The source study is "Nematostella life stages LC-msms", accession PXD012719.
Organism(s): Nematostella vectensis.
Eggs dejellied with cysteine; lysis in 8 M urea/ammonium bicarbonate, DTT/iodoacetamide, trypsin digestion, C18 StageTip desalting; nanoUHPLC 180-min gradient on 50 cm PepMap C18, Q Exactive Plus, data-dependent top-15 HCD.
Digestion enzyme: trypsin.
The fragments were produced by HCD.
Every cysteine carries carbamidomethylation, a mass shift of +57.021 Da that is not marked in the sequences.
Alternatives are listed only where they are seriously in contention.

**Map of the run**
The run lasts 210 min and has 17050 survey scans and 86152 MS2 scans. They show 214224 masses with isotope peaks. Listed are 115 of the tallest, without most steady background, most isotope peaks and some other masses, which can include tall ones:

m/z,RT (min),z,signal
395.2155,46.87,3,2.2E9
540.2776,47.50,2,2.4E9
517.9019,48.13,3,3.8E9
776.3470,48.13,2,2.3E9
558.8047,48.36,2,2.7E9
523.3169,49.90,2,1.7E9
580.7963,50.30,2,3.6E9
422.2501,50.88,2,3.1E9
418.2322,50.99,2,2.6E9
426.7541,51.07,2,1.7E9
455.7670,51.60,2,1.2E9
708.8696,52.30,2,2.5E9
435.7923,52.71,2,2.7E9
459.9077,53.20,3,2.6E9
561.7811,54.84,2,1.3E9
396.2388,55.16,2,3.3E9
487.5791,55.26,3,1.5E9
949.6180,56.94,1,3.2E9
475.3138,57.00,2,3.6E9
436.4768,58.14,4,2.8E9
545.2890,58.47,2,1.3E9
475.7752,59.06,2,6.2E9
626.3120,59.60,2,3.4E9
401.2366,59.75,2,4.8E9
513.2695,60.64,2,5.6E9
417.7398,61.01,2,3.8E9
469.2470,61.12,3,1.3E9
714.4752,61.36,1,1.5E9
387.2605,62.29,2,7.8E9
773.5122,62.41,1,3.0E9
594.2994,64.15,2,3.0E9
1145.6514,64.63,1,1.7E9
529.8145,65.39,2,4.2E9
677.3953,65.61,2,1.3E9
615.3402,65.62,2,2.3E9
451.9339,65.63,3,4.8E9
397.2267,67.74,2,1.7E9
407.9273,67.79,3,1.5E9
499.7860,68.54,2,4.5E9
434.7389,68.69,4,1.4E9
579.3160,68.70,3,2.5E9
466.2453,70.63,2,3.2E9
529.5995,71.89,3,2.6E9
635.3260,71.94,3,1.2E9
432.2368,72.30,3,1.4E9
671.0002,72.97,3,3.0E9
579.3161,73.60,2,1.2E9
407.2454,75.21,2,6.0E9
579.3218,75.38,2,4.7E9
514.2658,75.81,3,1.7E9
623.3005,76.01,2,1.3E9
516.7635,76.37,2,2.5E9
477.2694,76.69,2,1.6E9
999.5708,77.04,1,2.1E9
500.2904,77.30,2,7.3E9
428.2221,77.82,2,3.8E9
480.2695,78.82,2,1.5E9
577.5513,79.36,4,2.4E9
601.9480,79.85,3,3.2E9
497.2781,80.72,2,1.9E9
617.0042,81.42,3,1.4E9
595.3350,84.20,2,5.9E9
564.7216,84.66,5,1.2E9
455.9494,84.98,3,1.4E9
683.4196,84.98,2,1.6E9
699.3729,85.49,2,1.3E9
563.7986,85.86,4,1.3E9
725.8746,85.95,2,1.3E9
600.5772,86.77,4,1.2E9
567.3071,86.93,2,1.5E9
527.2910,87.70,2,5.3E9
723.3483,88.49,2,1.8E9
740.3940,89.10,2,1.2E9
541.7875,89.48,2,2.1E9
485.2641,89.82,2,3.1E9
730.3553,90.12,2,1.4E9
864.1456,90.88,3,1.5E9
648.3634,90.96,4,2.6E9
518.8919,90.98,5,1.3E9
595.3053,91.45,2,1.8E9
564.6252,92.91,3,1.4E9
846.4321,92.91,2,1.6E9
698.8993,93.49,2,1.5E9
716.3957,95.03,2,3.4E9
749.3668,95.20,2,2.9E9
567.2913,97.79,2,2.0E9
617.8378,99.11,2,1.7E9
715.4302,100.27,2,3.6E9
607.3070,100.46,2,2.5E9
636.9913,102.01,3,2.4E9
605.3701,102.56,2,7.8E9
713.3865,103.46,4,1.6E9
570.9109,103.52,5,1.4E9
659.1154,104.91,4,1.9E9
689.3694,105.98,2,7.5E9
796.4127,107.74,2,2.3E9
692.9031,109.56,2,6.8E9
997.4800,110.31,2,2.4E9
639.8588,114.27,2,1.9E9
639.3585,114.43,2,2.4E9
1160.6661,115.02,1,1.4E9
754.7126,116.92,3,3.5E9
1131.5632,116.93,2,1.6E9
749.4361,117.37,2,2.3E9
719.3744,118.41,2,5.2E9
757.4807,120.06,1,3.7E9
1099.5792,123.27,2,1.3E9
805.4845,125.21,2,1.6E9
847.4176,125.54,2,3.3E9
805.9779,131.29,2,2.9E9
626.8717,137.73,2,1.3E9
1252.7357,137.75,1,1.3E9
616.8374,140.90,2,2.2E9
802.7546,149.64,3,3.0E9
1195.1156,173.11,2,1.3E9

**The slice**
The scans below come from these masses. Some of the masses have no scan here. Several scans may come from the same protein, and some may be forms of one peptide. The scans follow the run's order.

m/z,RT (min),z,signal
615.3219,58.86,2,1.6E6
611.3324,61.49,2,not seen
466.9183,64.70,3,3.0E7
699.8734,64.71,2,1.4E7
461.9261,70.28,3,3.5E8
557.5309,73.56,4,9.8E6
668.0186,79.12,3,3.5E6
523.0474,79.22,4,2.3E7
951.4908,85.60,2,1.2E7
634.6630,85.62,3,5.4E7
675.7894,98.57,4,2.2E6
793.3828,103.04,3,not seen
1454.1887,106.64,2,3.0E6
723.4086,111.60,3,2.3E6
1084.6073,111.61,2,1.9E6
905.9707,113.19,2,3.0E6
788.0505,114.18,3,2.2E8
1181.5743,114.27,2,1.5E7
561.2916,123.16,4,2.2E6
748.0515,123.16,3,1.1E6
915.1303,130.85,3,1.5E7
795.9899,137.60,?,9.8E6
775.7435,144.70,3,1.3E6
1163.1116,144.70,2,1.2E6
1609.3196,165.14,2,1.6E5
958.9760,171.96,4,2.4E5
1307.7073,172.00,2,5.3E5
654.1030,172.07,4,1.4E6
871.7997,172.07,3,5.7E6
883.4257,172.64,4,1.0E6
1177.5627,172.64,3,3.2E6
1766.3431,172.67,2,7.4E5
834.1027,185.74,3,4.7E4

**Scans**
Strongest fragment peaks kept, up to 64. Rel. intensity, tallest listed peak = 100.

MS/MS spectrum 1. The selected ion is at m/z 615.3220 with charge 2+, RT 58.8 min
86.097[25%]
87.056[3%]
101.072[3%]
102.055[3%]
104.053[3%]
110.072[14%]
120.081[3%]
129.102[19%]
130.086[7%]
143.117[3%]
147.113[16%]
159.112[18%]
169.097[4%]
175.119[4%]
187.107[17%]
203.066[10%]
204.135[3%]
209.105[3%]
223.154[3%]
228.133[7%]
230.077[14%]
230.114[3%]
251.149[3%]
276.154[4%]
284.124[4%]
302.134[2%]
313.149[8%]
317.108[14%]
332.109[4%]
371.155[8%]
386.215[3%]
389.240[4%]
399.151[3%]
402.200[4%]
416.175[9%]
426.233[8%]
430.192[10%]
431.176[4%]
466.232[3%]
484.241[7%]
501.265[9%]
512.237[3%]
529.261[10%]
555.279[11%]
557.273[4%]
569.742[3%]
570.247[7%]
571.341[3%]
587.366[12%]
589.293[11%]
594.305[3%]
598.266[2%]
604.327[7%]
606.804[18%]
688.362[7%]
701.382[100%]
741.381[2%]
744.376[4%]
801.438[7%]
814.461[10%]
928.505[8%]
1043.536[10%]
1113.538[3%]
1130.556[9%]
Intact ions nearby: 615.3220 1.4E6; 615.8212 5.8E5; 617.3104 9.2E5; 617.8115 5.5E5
Proposed sequence: none found

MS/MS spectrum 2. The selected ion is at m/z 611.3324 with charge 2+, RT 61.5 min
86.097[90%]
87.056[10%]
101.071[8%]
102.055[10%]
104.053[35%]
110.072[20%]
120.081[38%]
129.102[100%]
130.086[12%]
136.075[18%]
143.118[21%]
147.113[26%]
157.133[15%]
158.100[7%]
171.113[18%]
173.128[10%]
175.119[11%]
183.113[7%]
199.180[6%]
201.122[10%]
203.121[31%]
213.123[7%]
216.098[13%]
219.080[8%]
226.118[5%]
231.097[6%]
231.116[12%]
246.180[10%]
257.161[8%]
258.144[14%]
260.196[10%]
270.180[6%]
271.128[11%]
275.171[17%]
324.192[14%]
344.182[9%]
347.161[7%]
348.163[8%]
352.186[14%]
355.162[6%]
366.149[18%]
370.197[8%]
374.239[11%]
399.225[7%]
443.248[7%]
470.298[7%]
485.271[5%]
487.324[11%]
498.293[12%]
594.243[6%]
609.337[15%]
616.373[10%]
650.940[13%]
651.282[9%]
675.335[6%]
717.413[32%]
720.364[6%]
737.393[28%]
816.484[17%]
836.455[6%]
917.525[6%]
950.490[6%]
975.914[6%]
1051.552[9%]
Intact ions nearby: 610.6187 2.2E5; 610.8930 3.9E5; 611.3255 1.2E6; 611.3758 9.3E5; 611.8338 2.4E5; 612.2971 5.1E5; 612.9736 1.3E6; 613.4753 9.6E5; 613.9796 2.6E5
Proposed sequence: AVTNVQGLYTR
Est. probability: 0.99
Other contenders: none
Assigned peaks:
immonium L/I 86.097
immonium N 87.056
immonium Q 101.071
immonium Y 136.075
a2 143.118
b2 171.113
y1 175.119
b5 485.271
y5 609.337
y6-17 720.364
y6 737.393
y7 836.455
y9 1051.552

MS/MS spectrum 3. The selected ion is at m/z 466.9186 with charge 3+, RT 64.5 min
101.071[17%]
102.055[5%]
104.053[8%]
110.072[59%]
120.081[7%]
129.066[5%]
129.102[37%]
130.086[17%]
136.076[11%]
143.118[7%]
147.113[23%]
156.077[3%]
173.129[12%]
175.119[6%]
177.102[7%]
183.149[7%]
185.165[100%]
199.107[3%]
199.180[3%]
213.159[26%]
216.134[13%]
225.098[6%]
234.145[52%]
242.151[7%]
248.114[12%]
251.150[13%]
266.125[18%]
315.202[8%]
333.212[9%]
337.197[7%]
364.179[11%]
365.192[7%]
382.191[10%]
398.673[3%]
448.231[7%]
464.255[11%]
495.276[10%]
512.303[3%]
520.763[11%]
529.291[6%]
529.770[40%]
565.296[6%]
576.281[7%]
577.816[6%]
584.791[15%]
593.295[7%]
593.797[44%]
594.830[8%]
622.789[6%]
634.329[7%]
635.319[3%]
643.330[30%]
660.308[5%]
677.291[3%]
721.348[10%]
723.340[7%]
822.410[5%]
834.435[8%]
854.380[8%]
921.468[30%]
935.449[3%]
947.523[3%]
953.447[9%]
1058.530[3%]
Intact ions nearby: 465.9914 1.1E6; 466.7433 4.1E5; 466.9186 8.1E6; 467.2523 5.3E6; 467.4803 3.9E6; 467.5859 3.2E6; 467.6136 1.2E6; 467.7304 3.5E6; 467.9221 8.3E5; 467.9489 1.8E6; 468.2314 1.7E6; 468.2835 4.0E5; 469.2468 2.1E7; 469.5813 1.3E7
Proposed sequence: IVGAHSLQEMVSK
Est. probability: 0.99
Other contenders: none
Assigned peaks:
immonium Q 101.071
immonium E 102.055
immonium M 104.053
immonium H 110.072
internal GA 129.066
y1-18 129.102
y1-17 130.086
y1 147.113
a2 185.165
b2 213.159
y2-18 216.134
internal HS 225.098
y2 234.145
internal LQ 242.151
internal GAH 266.125
y3-18 315.202
y3 333.212
internal VGAH 365.192
y4 464.255
y9-18(2+) 520.763
y9(2+) 529.770
y11-18(2+) 584.791
y5 593.295
y11(2+) 593.797
y12-18(2+) 634.329
y12(2+) 643.330
y6 721.348
y7 834.435
y8 921.468
y9 1058.530

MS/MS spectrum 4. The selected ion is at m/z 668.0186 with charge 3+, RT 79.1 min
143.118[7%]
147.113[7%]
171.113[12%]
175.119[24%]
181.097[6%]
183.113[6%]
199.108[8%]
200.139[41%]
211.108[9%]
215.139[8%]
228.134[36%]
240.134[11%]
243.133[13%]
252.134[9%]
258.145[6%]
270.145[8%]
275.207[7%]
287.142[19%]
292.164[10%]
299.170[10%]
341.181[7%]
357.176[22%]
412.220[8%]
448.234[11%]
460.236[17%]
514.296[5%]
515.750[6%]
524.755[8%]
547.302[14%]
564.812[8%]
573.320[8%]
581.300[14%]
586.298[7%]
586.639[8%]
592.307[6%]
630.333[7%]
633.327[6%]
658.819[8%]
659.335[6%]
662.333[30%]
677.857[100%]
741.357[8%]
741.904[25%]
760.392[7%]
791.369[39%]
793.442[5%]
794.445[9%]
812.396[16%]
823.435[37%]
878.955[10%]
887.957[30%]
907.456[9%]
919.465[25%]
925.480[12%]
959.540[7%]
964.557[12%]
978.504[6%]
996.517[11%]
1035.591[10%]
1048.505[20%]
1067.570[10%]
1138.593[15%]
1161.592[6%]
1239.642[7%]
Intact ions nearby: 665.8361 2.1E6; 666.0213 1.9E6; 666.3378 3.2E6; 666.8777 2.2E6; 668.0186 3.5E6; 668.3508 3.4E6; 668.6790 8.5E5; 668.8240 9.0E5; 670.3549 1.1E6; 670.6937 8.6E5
Proposed sequence: NLEYKPENLGEVLRGDR
Est. probability: 0.90
Other contenders: none
Assigned peaks:
internal LG-28 143.118
internal LG 171.113
y1 175.119
a2 200.139
b2-17 211.108
b2 228.134
y4-18(2+) 243.133
y4(2+) 252.134
internal YK 292.164
b3 357.176
y10(2+) 564.812
y15(3+) 592.307
y12(2+) 677.857
y13(2+) 741.904
y14(2+) 823.435
y15-18(2+) 878.955
y15(2+) 887.957
y11-18 1239.642

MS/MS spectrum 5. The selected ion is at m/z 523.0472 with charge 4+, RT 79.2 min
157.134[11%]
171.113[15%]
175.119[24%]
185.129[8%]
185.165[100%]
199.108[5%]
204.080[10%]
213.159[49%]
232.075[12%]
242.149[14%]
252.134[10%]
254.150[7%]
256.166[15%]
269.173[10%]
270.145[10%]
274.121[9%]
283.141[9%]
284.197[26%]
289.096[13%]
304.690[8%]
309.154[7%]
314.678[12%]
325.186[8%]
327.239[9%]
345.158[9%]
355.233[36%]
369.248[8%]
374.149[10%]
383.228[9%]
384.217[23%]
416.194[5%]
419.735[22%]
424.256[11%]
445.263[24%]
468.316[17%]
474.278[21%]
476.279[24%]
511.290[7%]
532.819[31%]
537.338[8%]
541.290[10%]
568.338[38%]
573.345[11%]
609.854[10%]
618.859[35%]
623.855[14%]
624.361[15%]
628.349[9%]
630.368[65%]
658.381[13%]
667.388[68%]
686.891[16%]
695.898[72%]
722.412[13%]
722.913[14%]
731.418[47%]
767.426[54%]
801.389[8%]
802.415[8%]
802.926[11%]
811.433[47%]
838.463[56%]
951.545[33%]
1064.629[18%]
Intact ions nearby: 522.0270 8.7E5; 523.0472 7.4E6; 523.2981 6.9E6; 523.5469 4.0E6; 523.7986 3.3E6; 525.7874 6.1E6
Proposed sequence: IVAAICAGPTALLAHGVGGGKR
Est. probability: 0.99
Other contenders: none
Assigned peaks:
internal AI-28 157.134
internal VA 171.113
y1 175.119
internal AI 185.129
a2 185.165
internal PT 199.108
internal CA-28 204.080
b2 213.159
internal CA 232.075
internal VAA 242.149
internal PTA-18 252.134
internal AAI 256.166
internal PTA 270.145
internal IC 274.121
b3 284.197
internal CAG 289.096
a4 327.239
internal AIC 345.158
b4 355.233
internal ALLA 369.248
internal PTAL 383.228
y8(2+) 384.217
internal AAIC 416.194
y9(2+) 419.735
y14(3+) 445.263
b5 468.316
y5 474.278
y10(2+) 476.279
y11(2+) 532.819
y17(3+) 541.290
y12(2+) 568.338
y6 573.345
y13-18(2+) 609.854
y13(2+) 618.859
b6 628.349
y7 630.368
y14-18(2+) 658.381
y14(2+) 667.388
y15-18(2+) 686.891
y15(2+) 695.898
y16-18(2+) 722.412
y16-18(2+) isotope 722.913
y16(2+) 731.418
y8 767.426
y17-17(2+) 802.926
y17(2+) 811.433
y9 838.463
y10 951.545
y11 1064.629

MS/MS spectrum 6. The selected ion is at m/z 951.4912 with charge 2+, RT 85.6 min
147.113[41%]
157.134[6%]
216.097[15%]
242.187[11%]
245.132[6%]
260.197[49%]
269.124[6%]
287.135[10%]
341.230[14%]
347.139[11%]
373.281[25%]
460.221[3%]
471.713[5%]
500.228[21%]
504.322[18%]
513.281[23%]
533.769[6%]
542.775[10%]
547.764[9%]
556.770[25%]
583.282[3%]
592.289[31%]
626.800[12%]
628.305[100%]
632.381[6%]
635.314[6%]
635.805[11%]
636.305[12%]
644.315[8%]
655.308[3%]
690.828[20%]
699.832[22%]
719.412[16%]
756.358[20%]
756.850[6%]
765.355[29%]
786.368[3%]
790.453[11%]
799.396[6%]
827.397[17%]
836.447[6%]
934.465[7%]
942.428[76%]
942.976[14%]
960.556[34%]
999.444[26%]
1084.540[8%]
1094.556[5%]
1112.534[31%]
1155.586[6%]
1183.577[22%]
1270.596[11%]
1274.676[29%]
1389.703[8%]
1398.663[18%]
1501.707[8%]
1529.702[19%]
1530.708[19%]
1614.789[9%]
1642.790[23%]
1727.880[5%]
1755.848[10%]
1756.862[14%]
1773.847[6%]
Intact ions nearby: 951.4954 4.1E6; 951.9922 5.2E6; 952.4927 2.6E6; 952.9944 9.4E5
Proposed sequence: AIRGDDGAADGLASQMLLK
Est. probability: 0.99
Other contenders: none
Assigned peaks:
y1 147.113
a2 157.134
internal SQ 216.097
y2-18 242.187
internal ML 245.132
y2 260.197
internal ASQ-18 269.124
internal ASQ 287.135
b3 341.230
internal SQM 347.139
y3 373.281
internal SQML 460.221
b10(2+) 471.713
b11(2+) 500.228
y4 504.322
b5 513.281
b12-18(2+) 547.764
b12(2+) 556.770
b13-18(2+) 583.282
b13(2+) 592.289
b14-18(2+) 626.800
b6 628.305
y5 632.381
b14(2+) 635.805
b14(2+) isotope 636.305
b15-18(2+) 690.828
b15(2+) 699.832
y6 719.412
b8 756.358
b16(2+) 765.355
y7 790.453
b9 827.397
b10 942.428
prec-17(2+) 942.976
y9 960.556
b11 999.444
a12 1084.540
b12 1112.534
b13 1183.577
b14 1270.596
y13 1274.676
y14 1389.703
b15 1398.663
a16 1501.707
b16 1529.702
b16 isotope 1530.708
a17 1614.789
b17 1642.790

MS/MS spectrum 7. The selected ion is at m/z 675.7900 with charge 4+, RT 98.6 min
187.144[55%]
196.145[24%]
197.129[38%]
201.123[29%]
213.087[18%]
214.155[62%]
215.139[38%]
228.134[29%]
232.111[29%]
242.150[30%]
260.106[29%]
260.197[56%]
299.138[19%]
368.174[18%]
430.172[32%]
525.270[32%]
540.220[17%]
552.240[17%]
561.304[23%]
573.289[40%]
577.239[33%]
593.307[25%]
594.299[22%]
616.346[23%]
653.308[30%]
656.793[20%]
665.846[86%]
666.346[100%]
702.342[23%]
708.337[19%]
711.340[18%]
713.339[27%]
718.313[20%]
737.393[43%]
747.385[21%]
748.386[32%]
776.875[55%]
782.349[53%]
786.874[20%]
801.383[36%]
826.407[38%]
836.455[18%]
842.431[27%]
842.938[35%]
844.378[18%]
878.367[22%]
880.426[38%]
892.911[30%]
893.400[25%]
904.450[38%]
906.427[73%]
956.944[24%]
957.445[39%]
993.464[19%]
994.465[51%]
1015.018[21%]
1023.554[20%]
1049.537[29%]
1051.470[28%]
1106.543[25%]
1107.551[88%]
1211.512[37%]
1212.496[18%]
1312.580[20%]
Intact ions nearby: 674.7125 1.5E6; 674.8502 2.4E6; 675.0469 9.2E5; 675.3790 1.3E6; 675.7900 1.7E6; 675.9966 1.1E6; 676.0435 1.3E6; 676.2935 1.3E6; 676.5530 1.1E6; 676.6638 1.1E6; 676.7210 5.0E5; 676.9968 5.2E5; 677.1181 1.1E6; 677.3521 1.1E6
Proposed sequence: MVHN[Deamidated]GIEYGDMQLCCEAYHLMK
Est. probability: 0.85
Other contenders: none
Assigned peaks:
b3 368.174
b5 540.220
b6 653.308
y11-17(2+) 718.313
b7 782.349
y14(2+) 878.367
y8 1051.470
y9 1211.512

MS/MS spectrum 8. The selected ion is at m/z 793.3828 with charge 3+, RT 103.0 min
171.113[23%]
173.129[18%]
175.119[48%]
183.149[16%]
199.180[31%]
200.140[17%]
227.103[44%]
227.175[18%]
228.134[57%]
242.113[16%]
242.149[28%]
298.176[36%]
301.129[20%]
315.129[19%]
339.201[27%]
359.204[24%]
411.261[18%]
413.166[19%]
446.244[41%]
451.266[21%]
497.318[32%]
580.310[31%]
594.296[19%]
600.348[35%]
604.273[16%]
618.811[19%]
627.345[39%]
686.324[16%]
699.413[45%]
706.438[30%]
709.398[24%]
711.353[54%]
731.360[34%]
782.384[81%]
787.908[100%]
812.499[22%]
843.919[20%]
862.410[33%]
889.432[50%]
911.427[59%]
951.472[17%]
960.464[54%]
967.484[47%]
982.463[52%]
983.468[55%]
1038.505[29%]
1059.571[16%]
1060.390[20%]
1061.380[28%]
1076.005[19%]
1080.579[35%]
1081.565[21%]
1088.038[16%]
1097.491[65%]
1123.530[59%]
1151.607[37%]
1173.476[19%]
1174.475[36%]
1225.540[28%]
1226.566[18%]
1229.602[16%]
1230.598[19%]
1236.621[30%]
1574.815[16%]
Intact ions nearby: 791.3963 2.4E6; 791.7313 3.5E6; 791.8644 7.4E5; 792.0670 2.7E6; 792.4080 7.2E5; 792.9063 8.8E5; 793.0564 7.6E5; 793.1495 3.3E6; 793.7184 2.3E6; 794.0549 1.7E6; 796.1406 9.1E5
Proposed sequence: LNWNM[Oxidation]EPLQLYASAHNFGTR
Est. probability: 0.40
Other contenders: none
Assigned peaks:
y1 175.119
a2 200.140
b2 228.134
internal PLQ 339.201
y5 594.296
y11(2+) 618.811
y6 731.360
y14(2+) 787.908
y15-17(2+) 843.919
y8 889.432
y9 960.464
y18(2+) 1076.005
y10 1123.530
y11 1236.621
y14 1574.815

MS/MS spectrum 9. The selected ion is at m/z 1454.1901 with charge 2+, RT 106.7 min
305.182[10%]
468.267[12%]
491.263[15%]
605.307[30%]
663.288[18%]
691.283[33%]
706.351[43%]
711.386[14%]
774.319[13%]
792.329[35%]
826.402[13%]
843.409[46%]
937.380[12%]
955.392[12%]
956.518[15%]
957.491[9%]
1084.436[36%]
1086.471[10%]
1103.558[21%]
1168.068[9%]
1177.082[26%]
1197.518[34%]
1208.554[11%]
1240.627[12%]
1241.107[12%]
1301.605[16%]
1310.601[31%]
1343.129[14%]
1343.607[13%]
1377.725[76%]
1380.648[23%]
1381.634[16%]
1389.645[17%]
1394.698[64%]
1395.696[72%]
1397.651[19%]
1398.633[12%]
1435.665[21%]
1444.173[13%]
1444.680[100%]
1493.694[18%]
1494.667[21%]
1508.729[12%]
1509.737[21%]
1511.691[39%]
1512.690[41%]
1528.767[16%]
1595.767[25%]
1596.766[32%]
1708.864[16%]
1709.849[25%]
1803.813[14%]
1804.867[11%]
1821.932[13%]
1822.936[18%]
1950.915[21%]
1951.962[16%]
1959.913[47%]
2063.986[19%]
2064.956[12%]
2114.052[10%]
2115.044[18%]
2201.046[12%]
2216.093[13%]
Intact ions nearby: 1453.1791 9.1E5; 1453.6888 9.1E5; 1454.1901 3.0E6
Proposed sequence: DYFGAHTYELLSN[Deamidated]PGHFIHTNWTGK as its M+1 isotope
Est. probability: 0.70
Other contenders: DYFGAHTYELLSNPGHFIHTNWTGK as its M+2 isotope (0.20)
Deamidation and a 13C precursor both add about 1 Da.
Assigned peaks under the best match:
y3 305.182
y4 491.263
y5 605.307
a6 663.288
b6 691.283
y6 706.351
b7-18 774.319
b7 792.329
y7 843.409
b8-18 937.380
b8 955.392
b9 1084.436
y9 1103.558
y20-18(2+) 1168.068
y20(2+) 1177.082
b10 1197.518
b21(2+) 1208.554
y10 1240.627
y22(2+) 1241.107
b22(2+) 1301.605
b11 1310.601
b23-18(2+) 1343.129
b23-17(2+) 1343.607
b24(2+) 1380.648
y12 1394.698
y12 isotope 1395.696
b12 1397.651
prec-18(2+) 1444.680
b13-18 1494.667
y13 1509.737
b13 1512.690
y14 1596.766
y15 1709.849
b16 1803.813
y16 1822.936
y17 1951.962
b18 2063.986
y18 2115.044
b19 2201.046
y19 2216.093

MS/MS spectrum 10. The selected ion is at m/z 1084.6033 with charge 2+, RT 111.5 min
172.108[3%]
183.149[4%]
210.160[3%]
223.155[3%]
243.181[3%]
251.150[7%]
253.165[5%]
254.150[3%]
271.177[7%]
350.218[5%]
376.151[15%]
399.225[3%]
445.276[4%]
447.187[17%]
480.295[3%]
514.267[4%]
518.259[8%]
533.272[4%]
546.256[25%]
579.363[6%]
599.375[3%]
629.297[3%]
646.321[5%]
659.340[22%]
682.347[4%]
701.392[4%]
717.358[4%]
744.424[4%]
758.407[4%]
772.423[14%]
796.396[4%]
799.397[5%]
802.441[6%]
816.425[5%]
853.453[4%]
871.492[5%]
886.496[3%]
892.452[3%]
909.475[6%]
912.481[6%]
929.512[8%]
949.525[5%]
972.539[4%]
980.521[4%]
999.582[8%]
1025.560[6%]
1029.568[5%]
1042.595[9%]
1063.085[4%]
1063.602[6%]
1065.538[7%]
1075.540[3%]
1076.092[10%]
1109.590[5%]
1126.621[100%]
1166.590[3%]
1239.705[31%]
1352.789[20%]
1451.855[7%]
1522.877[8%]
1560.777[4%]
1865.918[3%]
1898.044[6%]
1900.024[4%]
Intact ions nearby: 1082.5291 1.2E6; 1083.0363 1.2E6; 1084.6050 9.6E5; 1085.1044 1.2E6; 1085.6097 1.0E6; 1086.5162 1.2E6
Proposed sequence: [Carbamyl]-KVPYDAVILPGGLTGAQNLAK
Est. probability: 0.90
Other contenders: none
Assigned peaks:
b1 172.108
a2 243.181
b2-18 253.165
b2-17 254.150
b2 271.177
b3-18 350.218
internal PYD 376.151
internal DAVI 399.225
y4 445.276
internal PYDA 447.187
b4-17 514.267
internal PYDAV 546.256
b5-17 629.297
b5 646.321
internal PYDAVI 659.340
y7 701.392
b6 717.358
b7-17 799.397
y8 802.441
b7 816.425
b8-17 912.481
b8 929.512
y19(2+) 949.525
y10 972.539
b9-17 1025.560
y11 1029.568
b9 1042.595
prec-17(2+) 1076.092
y12-17 1109.590
y12 1126.621
y13 1239.705
y14 1352.789
y15 1451.855
y16 1522.877
y19 1898.044

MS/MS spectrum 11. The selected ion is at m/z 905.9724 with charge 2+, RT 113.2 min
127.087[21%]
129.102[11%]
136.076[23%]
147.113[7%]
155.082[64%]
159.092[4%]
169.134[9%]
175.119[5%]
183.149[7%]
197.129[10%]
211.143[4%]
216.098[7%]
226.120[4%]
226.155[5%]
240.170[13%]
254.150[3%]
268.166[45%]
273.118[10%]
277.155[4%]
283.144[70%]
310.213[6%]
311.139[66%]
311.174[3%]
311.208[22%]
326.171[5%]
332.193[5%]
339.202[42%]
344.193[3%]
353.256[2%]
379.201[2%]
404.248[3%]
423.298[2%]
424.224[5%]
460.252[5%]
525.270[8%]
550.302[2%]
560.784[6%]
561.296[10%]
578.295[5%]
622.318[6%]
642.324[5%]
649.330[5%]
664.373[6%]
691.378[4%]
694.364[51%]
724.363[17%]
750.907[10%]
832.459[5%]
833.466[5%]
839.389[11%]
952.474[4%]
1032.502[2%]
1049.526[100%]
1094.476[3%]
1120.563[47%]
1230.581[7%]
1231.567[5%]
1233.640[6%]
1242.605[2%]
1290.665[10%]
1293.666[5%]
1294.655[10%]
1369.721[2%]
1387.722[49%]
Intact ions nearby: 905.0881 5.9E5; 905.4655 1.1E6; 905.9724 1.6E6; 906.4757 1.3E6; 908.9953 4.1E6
Proposed sequence: FYLPGIAPIDYTQGQK
Est. probability: 0.99
Other contenders: none
Assigned peaks:
internal PG-28 127.087
y1-18 129.102
immonium Y 136.076
y1 147.113
internal PG 155.082
internal LP-28 183.149
internal LP 211.143
internal LPG 268.166
internal YL 277.155
a2 283.144
b2 311.139
internal PID 326.171
y3 332.193
internal PGIA 339.202
b3 424.224
y4 460.252
y9(2+) 525.270
a5 550.302
y10(2+) 560.784
y5 561.296
b5 578.295
b6 691.378
y13(2+) 694.364
y6 724.363
y14(2+) 750.907
y7 839.389
y8 952.474
y9-17 1032.502
y9 1049.526
y10 1120.563
y11 1233.640
y12 1290.665
y13-18 1369.721
y13 1387.722

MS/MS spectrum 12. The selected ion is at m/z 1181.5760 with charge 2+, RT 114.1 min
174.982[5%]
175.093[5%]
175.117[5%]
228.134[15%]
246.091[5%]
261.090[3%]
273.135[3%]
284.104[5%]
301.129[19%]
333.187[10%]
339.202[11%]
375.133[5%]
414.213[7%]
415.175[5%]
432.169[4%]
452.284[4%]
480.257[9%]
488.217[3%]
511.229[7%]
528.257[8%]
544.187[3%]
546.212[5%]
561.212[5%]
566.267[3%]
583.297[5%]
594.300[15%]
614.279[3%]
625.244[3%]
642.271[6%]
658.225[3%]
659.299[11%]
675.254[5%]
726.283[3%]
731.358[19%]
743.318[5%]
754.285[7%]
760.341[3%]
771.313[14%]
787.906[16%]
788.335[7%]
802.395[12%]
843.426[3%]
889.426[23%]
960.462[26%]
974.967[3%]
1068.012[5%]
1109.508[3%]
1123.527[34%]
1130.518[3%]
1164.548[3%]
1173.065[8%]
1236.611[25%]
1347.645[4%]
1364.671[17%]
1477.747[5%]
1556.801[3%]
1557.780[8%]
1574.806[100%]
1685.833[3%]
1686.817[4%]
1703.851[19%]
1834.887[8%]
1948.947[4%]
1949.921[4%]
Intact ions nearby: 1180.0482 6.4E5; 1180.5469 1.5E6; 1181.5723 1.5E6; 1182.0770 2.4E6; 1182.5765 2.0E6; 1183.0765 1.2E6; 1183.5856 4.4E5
Proposed sequence: LNWNMEPLQLYASAHNFGTR
Est. probability: 0.75
Other contenders: none
Assigned peaks:
y1 175.117
b2 228.134
internal NM 246.091
internal ME 261.090
internal NW-28 273.135
internal NW 301.129
y3 333.187
internal PLQ 339.202
internal NME 375.133
b3 414.213
internal NWN 415.175
internal WNM 432.169
internal PLQL 452.284
y4 480.257
b4-17 511.229
b4 528.257
internal NWNM 546.212
internal WNME 561.212
y5 594.300
b5-17 642.271
b5 659.299
y6 731.358
a6 760.341
b6-17 771.313
y14(2+) 787.906
b6 788.335
y7 802.395
y15-18(2+) 843.426
y8 889.426
y9 960.462
y17(2+) 974.967
y18(2+) 1068.012
b9-17 1109.508
y10 1123.527
prec-17(2+) 1173.065
y11 1236.611
y12-17 1347.645
y12 1364.671
y13 1477.747
y14-18 1556.801
y14-17 1557.780
y14 1574.806
y15-18 1685.833
y15-17 1686.817
y15 1703.851
y16 1834.887
y17 1948.947

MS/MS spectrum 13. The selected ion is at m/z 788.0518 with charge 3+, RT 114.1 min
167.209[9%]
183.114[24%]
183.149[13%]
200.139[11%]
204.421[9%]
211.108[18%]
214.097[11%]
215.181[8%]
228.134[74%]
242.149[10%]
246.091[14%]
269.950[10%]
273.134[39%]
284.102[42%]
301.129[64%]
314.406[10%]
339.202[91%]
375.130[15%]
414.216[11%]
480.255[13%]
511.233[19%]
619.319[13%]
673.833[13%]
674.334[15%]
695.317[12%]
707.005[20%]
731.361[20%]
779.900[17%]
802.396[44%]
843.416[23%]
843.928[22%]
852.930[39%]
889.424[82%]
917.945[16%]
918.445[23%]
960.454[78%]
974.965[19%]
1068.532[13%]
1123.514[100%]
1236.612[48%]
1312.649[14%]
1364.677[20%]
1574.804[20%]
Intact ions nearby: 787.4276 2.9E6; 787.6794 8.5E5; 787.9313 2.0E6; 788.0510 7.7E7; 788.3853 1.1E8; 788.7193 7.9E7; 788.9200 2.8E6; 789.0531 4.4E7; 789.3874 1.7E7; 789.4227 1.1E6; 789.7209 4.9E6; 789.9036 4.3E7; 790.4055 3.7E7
Proposed sequence: LNWNMEPLQLYASAHNFGTR
Est. probability: 0.75
Other contenders: none
Assigned peaks:
a2 200.139
b2-17 211.108
b2 228.134
internal LQ 242.149
internal NM 246.091
internal NW-28 273.134
internal NW 301.129
internal PLQ 339.202
internal NME 375.130
b3 414.216
y4 480.255
b4-17 511.233
y12-18(2+) 673.833
y12-17(2+) 674.334
y6 731.361
y7 802.396
y15-18(2+) 843.416
y15-17(2+) 843.928
y8 889.424
y16(2+) 917.945
y16(2+) isotope 918.445
y9 960.454
y17(2+) 974.965
y10 1123.514
y11 1236.612
y12 1364.677
y14 1574.804

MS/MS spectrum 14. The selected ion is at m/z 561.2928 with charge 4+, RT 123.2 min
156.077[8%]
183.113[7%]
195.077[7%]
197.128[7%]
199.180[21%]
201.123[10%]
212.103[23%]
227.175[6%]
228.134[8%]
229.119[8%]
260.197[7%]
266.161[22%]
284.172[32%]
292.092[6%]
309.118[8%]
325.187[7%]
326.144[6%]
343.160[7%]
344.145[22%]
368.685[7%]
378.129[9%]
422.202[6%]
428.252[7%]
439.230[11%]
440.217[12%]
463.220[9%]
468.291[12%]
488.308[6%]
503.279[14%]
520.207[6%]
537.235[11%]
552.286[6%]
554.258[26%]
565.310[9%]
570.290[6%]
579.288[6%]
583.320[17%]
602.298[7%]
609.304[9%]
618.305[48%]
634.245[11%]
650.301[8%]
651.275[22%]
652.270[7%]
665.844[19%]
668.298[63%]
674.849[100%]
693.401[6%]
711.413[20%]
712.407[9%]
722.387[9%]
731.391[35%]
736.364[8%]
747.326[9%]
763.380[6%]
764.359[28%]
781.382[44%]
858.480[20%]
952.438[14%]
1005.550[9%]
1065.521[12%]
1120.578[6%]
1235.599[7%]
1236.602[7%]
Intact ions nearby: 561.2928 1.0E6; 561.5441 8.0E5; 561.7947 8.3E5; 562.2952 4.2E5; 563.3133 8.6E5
Proposed sequence: NPNLDNLLLDDFFKDAIHK
Est. probability: 0.99
Other contenders: none
Assigned peaks:
b2-17 195.077
internal LL-28 199.180
internal LD-28 201.123
b2 212.103
internal LL 227.175
internal NL 228.134
internal LD 229.119
y2-18 266.161
y2 284.172
b3-17 309.118
internal PNL 325.187
b3 326.144
internal NLD 343.160
internal LDD 344.145
internal DDF 378.129
b4-17 422.202
internal KDAI 428.252
b4 439.230
internal PNLD 440.217
y4 468.291
y8(2+) 503.279
b5-17 537.235
b5 554.258
y5-18 565.310
y5 583.320
y10-18(2+) 609.304
y10(2+) 618.305
b6-17 651.275
y11-18(2+) 665.844
b6 668.298
y11(2+) 674.849
y6-18 693.401
y6 711.413
y12-18(2+) 722.387
y12(2+) 731.391
b7-18 763.380
b7-17 764.359
b7 781.382
y7 858.480
y8 1005.550
y9 1120.578
y10 1235.599
y10 isotope 1236.602

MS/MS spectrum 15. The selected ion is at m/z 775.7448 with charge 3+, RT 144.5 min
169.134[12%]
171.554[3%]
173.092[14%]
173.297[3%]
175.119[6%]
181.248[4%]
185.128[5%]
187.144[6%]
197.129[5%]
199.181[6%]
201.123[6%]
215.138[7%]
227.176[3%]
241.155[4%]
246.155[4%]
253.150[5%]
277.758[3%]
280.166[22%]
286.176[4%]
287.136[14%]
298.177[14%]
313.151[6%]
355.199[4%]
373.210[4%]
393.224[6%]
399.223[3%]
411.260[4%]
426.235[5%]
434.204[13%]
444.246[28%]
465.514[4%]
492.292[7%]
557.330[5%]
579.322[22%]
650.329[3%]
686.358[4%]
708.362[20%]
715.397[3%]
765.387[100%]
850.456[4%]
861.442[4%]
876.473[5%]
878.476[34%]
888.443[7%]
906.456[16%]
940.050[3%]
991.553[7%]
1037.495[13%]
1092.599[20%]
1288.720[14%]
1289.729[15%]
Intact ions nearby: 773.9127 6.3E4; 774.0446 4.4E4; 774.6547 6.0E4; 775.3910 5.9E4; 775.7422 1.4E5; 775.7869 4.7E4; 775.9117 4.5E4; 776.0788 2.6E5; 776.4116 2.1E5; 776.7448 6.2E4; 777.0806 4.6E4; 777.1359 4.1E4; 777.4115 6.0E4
Proposed sequence: TAISALEYGMPVTLIGESVFAR
Est. probability: 0.99
Other contenders: none
Assigned peaks:
internal PV-28 169.134
b2 173.092
y1 175.119
internal AI 185.128
internal TL-28 187.144
internal PV 197.129
internal LI-28 199.181
internal IS 201.123
internal TL 215.138
internal LI 227.176
y2 246.155
internal PVT-18 280.166
b3 286.176
internal PVT 298.177
b4-18 355.199
b4 373.210
y3 393.224
internal PVTL 411.260
b5-18 426.235
b5 444.246
y4 492.292
b6 557.330
y5 579.322
y6 708.362
y7 765.387
y8-17 861.442
y8 878.476
b9-18 888.443
b9 906.456
y9 991.553
b10 1037.495
y10 1092.599
y12 1288.720
y12 isotope 1289.729

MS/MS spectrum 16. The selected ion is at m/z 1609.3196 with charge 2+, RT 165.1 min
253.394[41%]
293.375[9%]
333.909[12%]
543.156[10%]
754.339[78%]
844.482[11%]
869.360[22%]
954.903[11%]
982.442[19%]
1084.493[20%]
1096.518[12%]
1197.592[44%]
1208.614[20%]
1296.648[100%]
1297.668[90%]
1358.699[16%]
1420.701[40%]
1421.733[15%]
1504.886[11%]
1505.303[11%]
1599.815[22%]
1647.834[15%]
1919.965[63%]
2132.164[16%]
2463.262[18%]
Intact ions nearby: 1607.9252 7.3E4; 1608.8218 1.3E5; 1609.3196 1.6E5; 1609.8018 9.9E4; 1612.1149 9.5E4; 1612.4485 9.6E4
Proposed sequence: AGSAVDAFIDHLVPLLESGDIIIDGGNSEYK as its M+2 isotope
Est. probability: 0.60
Other contenders: none
Assigned peaks:
y7 754.339
y8 869.360
y9 982.442
b11 1084.493
b12 1197.592
y11 1208.614
b13 1296.648
prec-17(2+) 1599.815
y18 1919.965

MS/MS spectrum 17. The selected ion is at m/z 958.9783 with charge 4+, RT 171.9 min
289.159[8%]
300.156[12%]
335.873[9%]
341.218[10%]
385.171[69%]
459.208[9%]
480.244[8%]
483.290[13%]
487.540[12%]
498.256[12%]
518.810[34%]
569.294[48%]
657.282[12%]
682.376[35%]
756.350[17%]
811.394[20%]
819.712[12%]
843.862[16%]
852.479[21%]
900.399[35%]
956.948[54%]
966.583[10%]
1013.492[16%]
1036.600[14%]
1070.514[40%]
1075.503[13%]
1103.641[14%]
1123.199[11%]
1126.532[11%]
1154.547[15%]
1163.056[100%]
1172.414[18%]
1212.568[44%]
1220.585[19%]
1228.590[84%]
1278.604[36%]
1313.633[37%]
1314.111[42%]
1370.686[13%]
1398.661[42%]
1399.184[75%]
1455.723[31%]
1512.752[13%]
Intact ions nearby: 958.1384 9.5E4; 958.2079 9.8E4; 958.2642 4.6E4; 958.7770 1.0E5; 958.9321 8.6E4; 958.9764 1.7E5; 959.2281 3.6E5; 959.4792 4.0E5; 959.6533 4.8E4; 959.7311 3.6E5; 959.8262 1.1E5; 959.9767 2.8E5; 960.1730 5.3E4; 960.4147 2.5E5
Proposed sequence: [Acetyl]-AEPTADIALIGLAVMGQNIILNMNDHGYVVCAHNR
Est. probability: 0.90
Other contenders: none
Assigned peaks:
y2 289.159
internal ADI 300.156
internal NII 341.218
internal PTAD 385.171
internal PTADI 498.256
internal PTADIA 569.294
y5 657.282
y6 756.350
b8 811.394
y14(2+) 843.862
y15(2+) 900.399
y16(2+) 956.948
y17(2+) 1013.492
y18(2+) 1070.514
y9 1075.503
y20-17(2+) 1154.547
y20(2+) 1163.056
y10 1212.568
y21(2+) 1228.590
y23(2+) 1313.633
b26-18(2+) 1370.686
y25(2+) 1398.661
b27-18(2+) 1399.184

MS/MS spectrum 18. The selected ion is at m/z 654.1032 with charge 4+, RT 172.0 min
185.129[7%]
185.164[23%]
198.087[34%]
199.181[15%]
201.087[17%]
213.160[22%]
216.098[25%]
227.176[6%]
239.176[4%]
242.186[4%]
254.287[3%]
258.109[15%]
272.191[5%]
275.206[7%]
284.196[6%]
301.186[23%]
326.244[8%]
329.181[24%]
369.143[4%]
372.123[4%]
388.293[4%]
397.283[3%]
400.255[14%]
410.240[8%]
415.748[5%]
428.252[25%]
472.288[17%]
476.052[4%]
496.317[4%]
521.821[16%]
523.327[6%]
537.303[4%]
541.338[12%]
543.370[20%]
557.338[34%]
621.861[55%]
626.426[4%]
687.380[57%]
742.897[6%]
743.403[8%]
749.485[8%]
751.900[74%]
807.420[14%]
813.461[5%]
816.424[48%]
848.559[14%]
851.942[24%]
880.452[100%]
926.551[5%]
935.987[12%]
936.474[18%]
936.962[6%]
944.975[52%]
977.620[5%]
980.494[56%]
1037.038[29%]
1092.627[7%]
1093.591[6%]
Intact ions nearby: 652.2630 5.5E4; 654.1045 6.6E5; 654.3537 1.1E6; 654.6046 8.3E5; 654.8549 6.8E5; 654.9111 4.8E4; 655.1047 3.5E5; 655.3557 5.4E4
Proposed sequence: GSALVILAEGAEEMEAVITADVLRR
Est. probability: 0.99
Other contenders: none
Assigned peaks:
internal AL 185.129
internal LV-28 185.164
b3-18 198.087
internal IL-28 199.181
internal AE 201.087
internal LV 213.160
b3 216.098
internal IL 227.176
internal AEG 258.109
y4(2+) 272.191
internal ALV 284.196
a4 301.186
internal LVI 326.244
b4 329.181
internal ALVI 397.283
a5 400.255
b5-18 410.240
y7(2+) 415.748
b5 428.252
y8(2+) 472.288
y9(2+) 521.821
b6-18 523.327
b6 541.338
y4 543.370
y10(2+) 557.338
y11(2+) 621.861
y12(2+) 687.380
y13-18(2+) 742.897
y13-18(2+) isotope 743.403
y13(2+) 751.900
y14-18(2+) 807.420
y7-17 813.461
y14(2+) 816.424
y15(2+) 851.942
y16(2+) 880.452
y8-17 926.551
y17(2+) 944.975
y18(2+) 980.494
y19(2+) 1037.038
y20(2+) 1093.591

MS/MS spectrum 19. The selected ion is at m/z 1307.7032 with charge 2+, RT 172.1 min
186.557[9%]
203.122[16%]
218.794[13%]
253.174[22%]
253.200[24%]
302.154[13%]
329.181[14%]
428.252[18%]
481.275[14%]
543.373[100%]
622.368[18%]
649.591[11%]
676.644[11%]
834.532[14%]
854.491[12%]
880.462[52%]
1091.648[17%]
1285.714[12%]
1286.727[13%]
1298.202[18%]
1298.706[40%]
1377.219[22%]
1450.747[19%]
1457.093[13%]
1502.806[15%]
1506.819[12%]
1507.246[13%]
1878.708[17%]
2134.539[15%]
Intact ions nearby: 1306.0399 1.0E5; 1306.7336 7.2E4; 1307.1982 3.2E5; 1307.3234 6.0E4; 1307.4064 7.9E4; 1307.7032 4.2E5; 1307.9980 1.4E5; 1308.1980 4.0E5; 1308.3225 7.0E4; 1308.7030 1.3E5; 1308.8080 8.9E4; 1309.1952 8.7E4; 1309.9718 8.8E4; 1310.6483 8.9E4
Proposed sequence: GSALVILAEGAEEMEAVITADVLRR as its M+1 isotope
Est. probability: 0.60
Other contenders: none
Assigned peaks:
b4 329.181
b5 428.252
y4 543.373
b9 854.491
y16(2+) 880.462
prec-18(2+) 1298.202
prec-17(2+) 1298.706
y13 1502.806

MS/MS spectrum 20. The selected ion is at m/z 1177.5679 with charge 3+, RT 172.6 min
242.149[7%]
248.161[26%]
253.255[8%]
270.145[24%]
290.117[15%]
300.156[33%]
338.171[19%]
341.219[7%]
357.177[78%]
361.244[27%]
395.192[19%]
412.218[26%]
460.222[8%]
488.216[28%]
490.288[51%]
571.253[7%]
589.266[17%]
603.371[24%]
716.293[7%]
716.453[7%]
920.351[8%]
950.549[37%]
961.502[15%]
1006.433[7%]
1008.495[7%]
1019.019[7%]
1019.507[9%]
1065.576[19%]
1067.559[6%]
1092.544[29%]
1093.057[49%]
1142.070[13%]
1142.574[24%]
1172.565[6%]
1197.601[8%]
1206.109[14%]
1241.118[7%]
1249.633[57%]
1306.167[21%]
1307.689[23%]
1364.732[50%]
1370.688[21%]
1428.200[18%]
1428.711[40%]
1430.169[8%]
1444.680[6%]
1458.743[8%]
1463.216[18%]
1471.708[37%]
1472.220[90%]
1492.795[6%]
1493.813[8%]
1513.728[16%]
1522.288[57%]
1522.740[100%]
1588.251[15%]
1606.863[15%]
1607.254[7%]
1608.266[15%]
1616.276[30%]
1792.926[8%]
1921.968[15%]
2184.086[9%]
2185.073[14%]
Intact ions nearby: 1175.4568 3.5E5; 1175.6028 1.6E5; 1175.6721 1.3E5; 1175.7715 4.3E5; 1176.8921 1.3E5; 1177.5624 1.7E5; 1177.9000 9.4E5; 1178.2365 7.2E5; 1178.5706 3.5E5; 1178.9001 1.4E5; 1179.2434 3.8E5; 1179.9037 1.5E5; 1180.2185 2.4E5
Proposed sequence: DALGMTSDEISQVFDEWNKGELDSFLIEITK
Est. probability: 0.99
Other contenders: none
Assigned peaks:
internal ALG 242.149
y2 248.161
internal GMT 290.117
b3 300.156
b4 357.177
y3 361.244
a5 460.222
b5 488.216
y4 490.288
b6-18 571.253
b6 589.266
y5 603.371
y6 716.453
y8 950.549
y16(2+) 961.502
y17(2+) 1019.019
y9 1065.576
y18(2+) 1092.544
y19(2+) 1142.070
y19(2+) isotope 1142.574
y20-17(2+) 1197.601
y20(2+) 1206.109
y21-17(2+) 1241.118
y21(2+) 1249.633
y22(2+) 1306.167
y11 1307.689
y12 1364.732
y23(2+) 1370.688
y24(2+) 1428.200
y24(2+) isotope 1428.711
y25-17(2+) 1463.216
y25(2+) 1471.708
y25(2+) isotope 1472.220
y26-17(2+) 1513.728
y14 1606.863
y28-18(2+) 1607.254
y28(2+) 1616.276
y15 1792.926
y16 1921.968
y18 2184.086
y18 isotope 2185.073

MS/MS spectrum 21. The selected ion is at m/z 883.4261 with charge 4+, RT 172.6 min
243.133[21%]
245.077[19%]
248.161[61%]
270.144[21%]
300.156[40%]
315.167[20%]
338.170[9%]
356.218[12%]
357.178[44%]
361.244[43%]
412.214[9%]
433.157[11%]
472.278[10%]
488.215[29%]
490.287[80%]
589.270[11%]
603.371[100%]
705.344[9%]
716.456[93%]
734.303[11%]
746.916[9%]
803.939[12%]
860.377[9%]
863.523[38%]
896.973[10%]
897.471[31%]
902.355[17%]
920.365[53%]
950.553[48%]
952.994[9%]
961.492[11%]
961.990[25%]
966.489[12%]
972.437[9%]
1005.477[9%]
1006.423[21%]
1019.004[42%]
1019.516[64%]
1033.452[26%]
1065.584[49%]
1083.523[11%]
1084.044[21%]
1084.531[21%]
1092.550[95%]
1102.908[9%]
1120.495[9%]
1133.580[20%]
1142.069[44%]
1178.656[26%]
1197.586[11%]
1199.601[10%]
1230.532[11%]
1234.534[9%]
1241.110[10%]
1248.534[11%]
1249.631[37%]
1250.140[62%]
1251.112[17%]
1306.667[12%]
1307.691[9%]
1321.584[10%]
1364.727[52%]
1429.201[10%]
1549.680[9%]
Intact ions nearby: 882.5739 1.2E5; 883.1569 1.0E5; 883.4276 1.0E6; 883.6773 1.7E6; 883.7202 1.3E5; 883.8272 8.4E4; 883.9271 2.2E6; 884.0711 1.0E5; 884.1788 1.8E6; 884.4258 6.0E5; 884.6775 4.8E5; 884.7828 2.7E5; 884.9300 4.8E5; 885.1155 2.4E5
The same neutral mass as scan 20, in a different charge state and at about the same time. The peaks in common include scan 20's y9, y11, y12, y16(2+), y17(2+), y18(2+), y19(2+) and y21(2+).
Proposed sequence: DALGMTSDEISQVFDEWNKGELDSFLIEITK
Est. probability: 0.99
Other contenders: none
Assigned peaks:
internal EI 243.133
internal DE 245.077
y2 248.161
b3 300.156
internal SQV 315.167
internal LIE 356.218
b4 357.178
y3 361.244
internal TSDE 433.157
y4-18 472.278
b5 488.215
y4 490.287
b6 589.270
y5 603.371
y6 716.456
y13(2+) 746.916
y14(2+) 803.939
y7 863.523
y15(2+) 896.973
b9-18 902.355
b9 920.365
y8 950.553
y16-17(2+) 952.994
y16(2+) 961.492
y16(2+) isotope 961.990
y17(2+) 1019.004
b10 1033.452
y9 1065.584
y18-17(2+) 1084.044
y18(2+) 1092.550
b11 1120.495
y19-17(2+) 1133.580
y19(2+) 1142.069
y10 1178.656
y20-17(2+) 1197.586
b12-18 1230.532
y21-17(2+) 1241.110
b12 1248.534
y21(2+) 1249.631
y21(2+) isotope 1250.140
y11 1307.691
y12 1364.727

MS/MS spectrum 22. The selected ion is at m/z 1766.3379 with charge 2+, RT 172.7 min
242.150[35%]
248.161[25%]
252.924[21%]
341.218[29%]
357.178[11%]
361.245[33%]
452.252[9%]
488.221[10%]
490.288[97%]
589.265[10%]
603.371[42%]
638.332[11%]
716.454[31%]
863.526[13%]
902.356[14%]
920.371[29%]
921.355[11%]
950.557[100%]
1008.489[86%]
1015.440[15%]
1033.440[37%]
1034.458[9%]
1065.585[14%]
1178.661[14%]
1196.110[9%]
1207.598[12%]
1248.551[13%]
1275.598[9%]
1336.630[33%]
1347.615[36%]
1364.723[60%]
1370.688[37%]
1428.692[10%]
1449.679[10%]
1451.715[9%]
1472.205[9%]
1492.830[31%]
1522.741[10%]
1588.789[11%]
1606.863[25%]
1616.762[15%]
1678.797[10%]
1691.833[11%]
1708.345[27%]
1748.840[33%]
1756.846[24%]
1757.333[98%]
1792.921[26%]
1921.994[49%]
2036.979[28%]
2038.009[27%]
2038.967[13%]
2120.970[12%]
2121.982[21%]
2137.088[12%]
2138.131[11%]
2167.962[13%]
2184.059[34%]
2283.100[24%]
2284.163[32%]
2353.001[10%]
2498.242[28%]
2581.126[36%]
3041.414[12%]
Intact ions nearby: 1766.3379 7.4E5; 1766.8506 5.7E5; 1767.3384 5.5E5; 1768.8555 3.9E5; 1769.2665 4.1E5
Proposed sequence: DALGMTSDEISQVFDEWNKGELDSFLIEITK as its M+1 isotope
Est. probability: 0.98
Other contenders: none
Assigned peaks:
internal ALG 242.150
y2 248.161
b4 357.178
y3 361.245
b5 488.221
y4 490.288
b6 589.265
y5 603.371
y6 716.454
y7 863.526
b9-18 902.356
b9 920.371
y8 950.557
b10-18 1015.440
b10 1033.440
y9 1065.585
y10 1178.661
b12 1248.551
b13 1347.615
y12 1364.723
y23(2+) 1370.688
y13 1492.830
y14 1606.863
y30(2+) 1708.345
prec-18(2+) 1756.846
prec-17(2+) 1757.333
y16 1921.994
y18 2184.059
b21 2353.001
y21 2498.242
b23 2581.126
b27 3041.414

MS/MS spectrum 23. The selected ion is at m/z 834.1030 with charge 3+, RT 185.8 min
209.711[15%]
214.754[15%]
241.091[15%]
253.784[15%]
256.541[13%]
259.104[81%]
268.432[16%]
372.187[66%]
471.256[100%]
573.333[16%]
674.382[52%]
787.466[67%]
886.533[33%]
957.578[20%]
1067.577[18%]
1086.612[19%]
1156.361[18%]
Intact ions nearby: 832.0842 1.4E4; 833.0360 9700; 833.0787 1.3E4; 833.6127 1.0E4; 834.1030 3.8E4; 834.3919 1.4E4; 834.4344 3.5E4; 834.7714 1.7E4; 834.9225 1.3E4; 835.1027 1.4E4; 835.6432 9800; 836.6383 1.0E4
Proposed sequence: [Carbamyl]-GSALVILAEGAEEMEAVITADVLR
Est. probability: 0.40
Other contenders: none
Assigned peaks:
b3-18 241.091
b3 259.104
b4 372.187
b5 471.256
y5 573.333
y6 674.382
y7 787.466
y8 886.533
y9 957.578
y10 1086.612

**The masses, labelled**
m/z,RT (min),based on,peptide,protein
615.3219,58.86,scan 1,unknown,-
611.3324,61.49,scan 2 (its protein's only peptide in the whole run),AVTNVQGLYTR,t-SNARE coiled-coil homology domain-containing protein (A7RYT5) (rests on one peptide)
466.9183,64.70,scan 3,IVGAHSLQEMVSK,"6-phosphogluconate dehydrogenase, decarboxylating (A7SLT6)"
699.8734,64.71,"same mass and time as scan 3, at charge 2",IVGAHSLQEMVSK,"6-phosphogluconate dehydrogenase, decarboxylating (A7SLT6)"
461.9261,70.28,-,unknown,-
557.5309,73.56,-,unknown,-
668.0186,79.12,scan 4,NLEYKPENLGEVLRGDR,Transmembrane 9 superfamily member (A7RV70)
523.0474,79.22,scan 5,IVAAICAGPTALLAHGVGGGKR,DJ-1/PfpI domain-containing protein (A7SJ12)
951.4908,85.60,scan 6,AIRGDDGAADGLASQMLLK,DJ-1/PfpI domain-containing protein (A7SJ12)
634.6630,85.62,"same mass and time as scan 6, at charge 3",AIRGDDGAADGLASQMLLK,DJ-1/PfpI domain-containing protein (A7SJ12)
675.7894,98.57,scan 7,MVHN[Deamidated]GIEYGDMQLCCEAYHLMK,"6-phosphogluconate dehydrogenase, decarboxylating (A7SLT6)"
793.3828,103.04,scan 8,LNWNM[Oxidation]EPLQLYASAHNFGTR (only a guess),-
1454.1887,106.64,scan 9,DYFGAHTYELLSN[Deamidated]PGHFIHTNWTGK as its M+1 isotope (uncertain),"6-phosphogluconate dehydrogenase, decarboxylating (A7SLT6)"
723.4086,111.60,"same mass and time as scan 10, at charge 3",[Carbamyl]-KVPYDAVILPGGLTGAQNLAK,DJ-1/PfpI domain-containing protein (A7SJ12)
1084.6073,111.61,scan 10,[Carbamyl]-KVPYDAVILPGGLTGAQNLAK,DJ-1/PfpI domain-containing protein (A7SJ12)
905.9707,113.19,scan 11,FYLPGIAPIDYTQGQK,Transmembrane 9 superfamily member (A7RV70)
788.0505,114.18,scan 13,LNWNMEPLQLYASAHNFGTR (uncertain),-
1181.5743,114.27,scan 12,LNWNMEPLQLYASAHNFGTR (uncertain),-
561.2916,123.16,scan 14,NPNLDNLLLDDFFKDAIHK,"6-phosphogluconate dehydrogenase, decarboxylating (A7SLT6)"
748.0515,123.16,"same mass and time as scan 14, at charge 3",NPNLDNLLLDDFFKDAIHK,"6-phosphogluconate dehydrogenase, decarboxylating (A7SLT6)"
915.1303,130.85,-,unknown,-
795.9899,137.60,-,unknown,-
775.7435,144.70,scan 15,TAISALEYGMPVTLIGESVFAR,"6-phosphogluconate dehydrogenase, decarboxylating (A7SLT6)"
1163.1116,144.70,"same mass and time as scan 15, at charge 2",TAISALEYGMPVTLIGESVFAR,"6-phosphogluconate dehydrogenase, decarboxylating (A7SLT6)"
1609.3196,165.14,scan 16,AGSAVDAFIDHLVPLLESGDIIIDGGNSEYK as its M+2 isotope (uncertain),"6-phosphogluconate dehydrogenase, decarboxylating (A7SLT6), if the peptide is right"
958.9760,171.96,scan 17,[Acetyl]-AEPTADIALIGLAVMGQNIILNMNDHGYVVCAHNR,"6-phosphogluconate dehydrogenase, decarboxylating (A7SLT6)"
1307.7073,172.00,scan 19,GSALVILAEGAEEMEAVITADVLRR as its M+1 isotope (uncertain),"DJ-1/PfpI domain-containing protein (A7SJ12), if the peptide is right"
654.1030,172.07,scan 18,GSALVILAEGAEEMEAVITADVLRR,DJ-1/PfpI domain-containing protein (A7SJ12)
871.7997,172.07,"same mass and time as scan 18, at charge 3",GSALVILAEGAEEMEAVITADVLRR,DJ-1/PfpI domain-containing protein (A7SJ12)
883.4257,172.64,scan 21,DALGMTSDEISQVFDEWNKGELDSFLIEITK,"6-phosphogluconate dehydrogenase, decarboxylating (A7SLT6)"
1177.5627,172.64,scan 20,DALGMTSDEISQVFDEWNKGELDSFLIEITK,"6-phosphogluconate dehydrogenase, decarboxylating (A7SLT6)"
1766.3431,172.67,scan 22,DALGMTSDEISQVFDEWNKGELDSFLIEITK as its M+1 isotope,"6-phosphogluconate dehydrogenase, decarboxylating (A7SLT6)"
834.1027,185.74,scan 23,[Carbamyl]-GSALVILAEGAEEMEAVITADVLR (only a guess),"DJ-1/PfpI domain-containing protein (A7SJ12), if the peptide is right"

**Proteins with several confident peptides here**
- Scans 3, 7, 9, 14, 15, 17, 20, 21 and 22: 7 peptides of 6-phosphogluconate dehydrogenase, decarboxylating (NEMVEDRAFT_v1g230495, A7SLT6). These scans cover residues 2-36, 54-66, 186-238, 268-289, 384-402 and 449-473 of its 484 residues. Scan 16 may belong here too.
- Scans 4 and 11: 2 peptides of Transmembrane 9 superfamily member (NEMVEDRAFT_v1g240907, A7RV70). These scans cover residues 34-49 and 78-94 of its 702 residues.
- Scans 5, 6, 10 and 18: 4 peptides of DJ-1/PfpI domain-containing protein (NEMVEDRAFT_v1g190290, A7SJ12). These scans cover residues 7-31, 67-87, 104-125 and 174-192 of its 192 residues. Scans 19 and 23 may belong here too.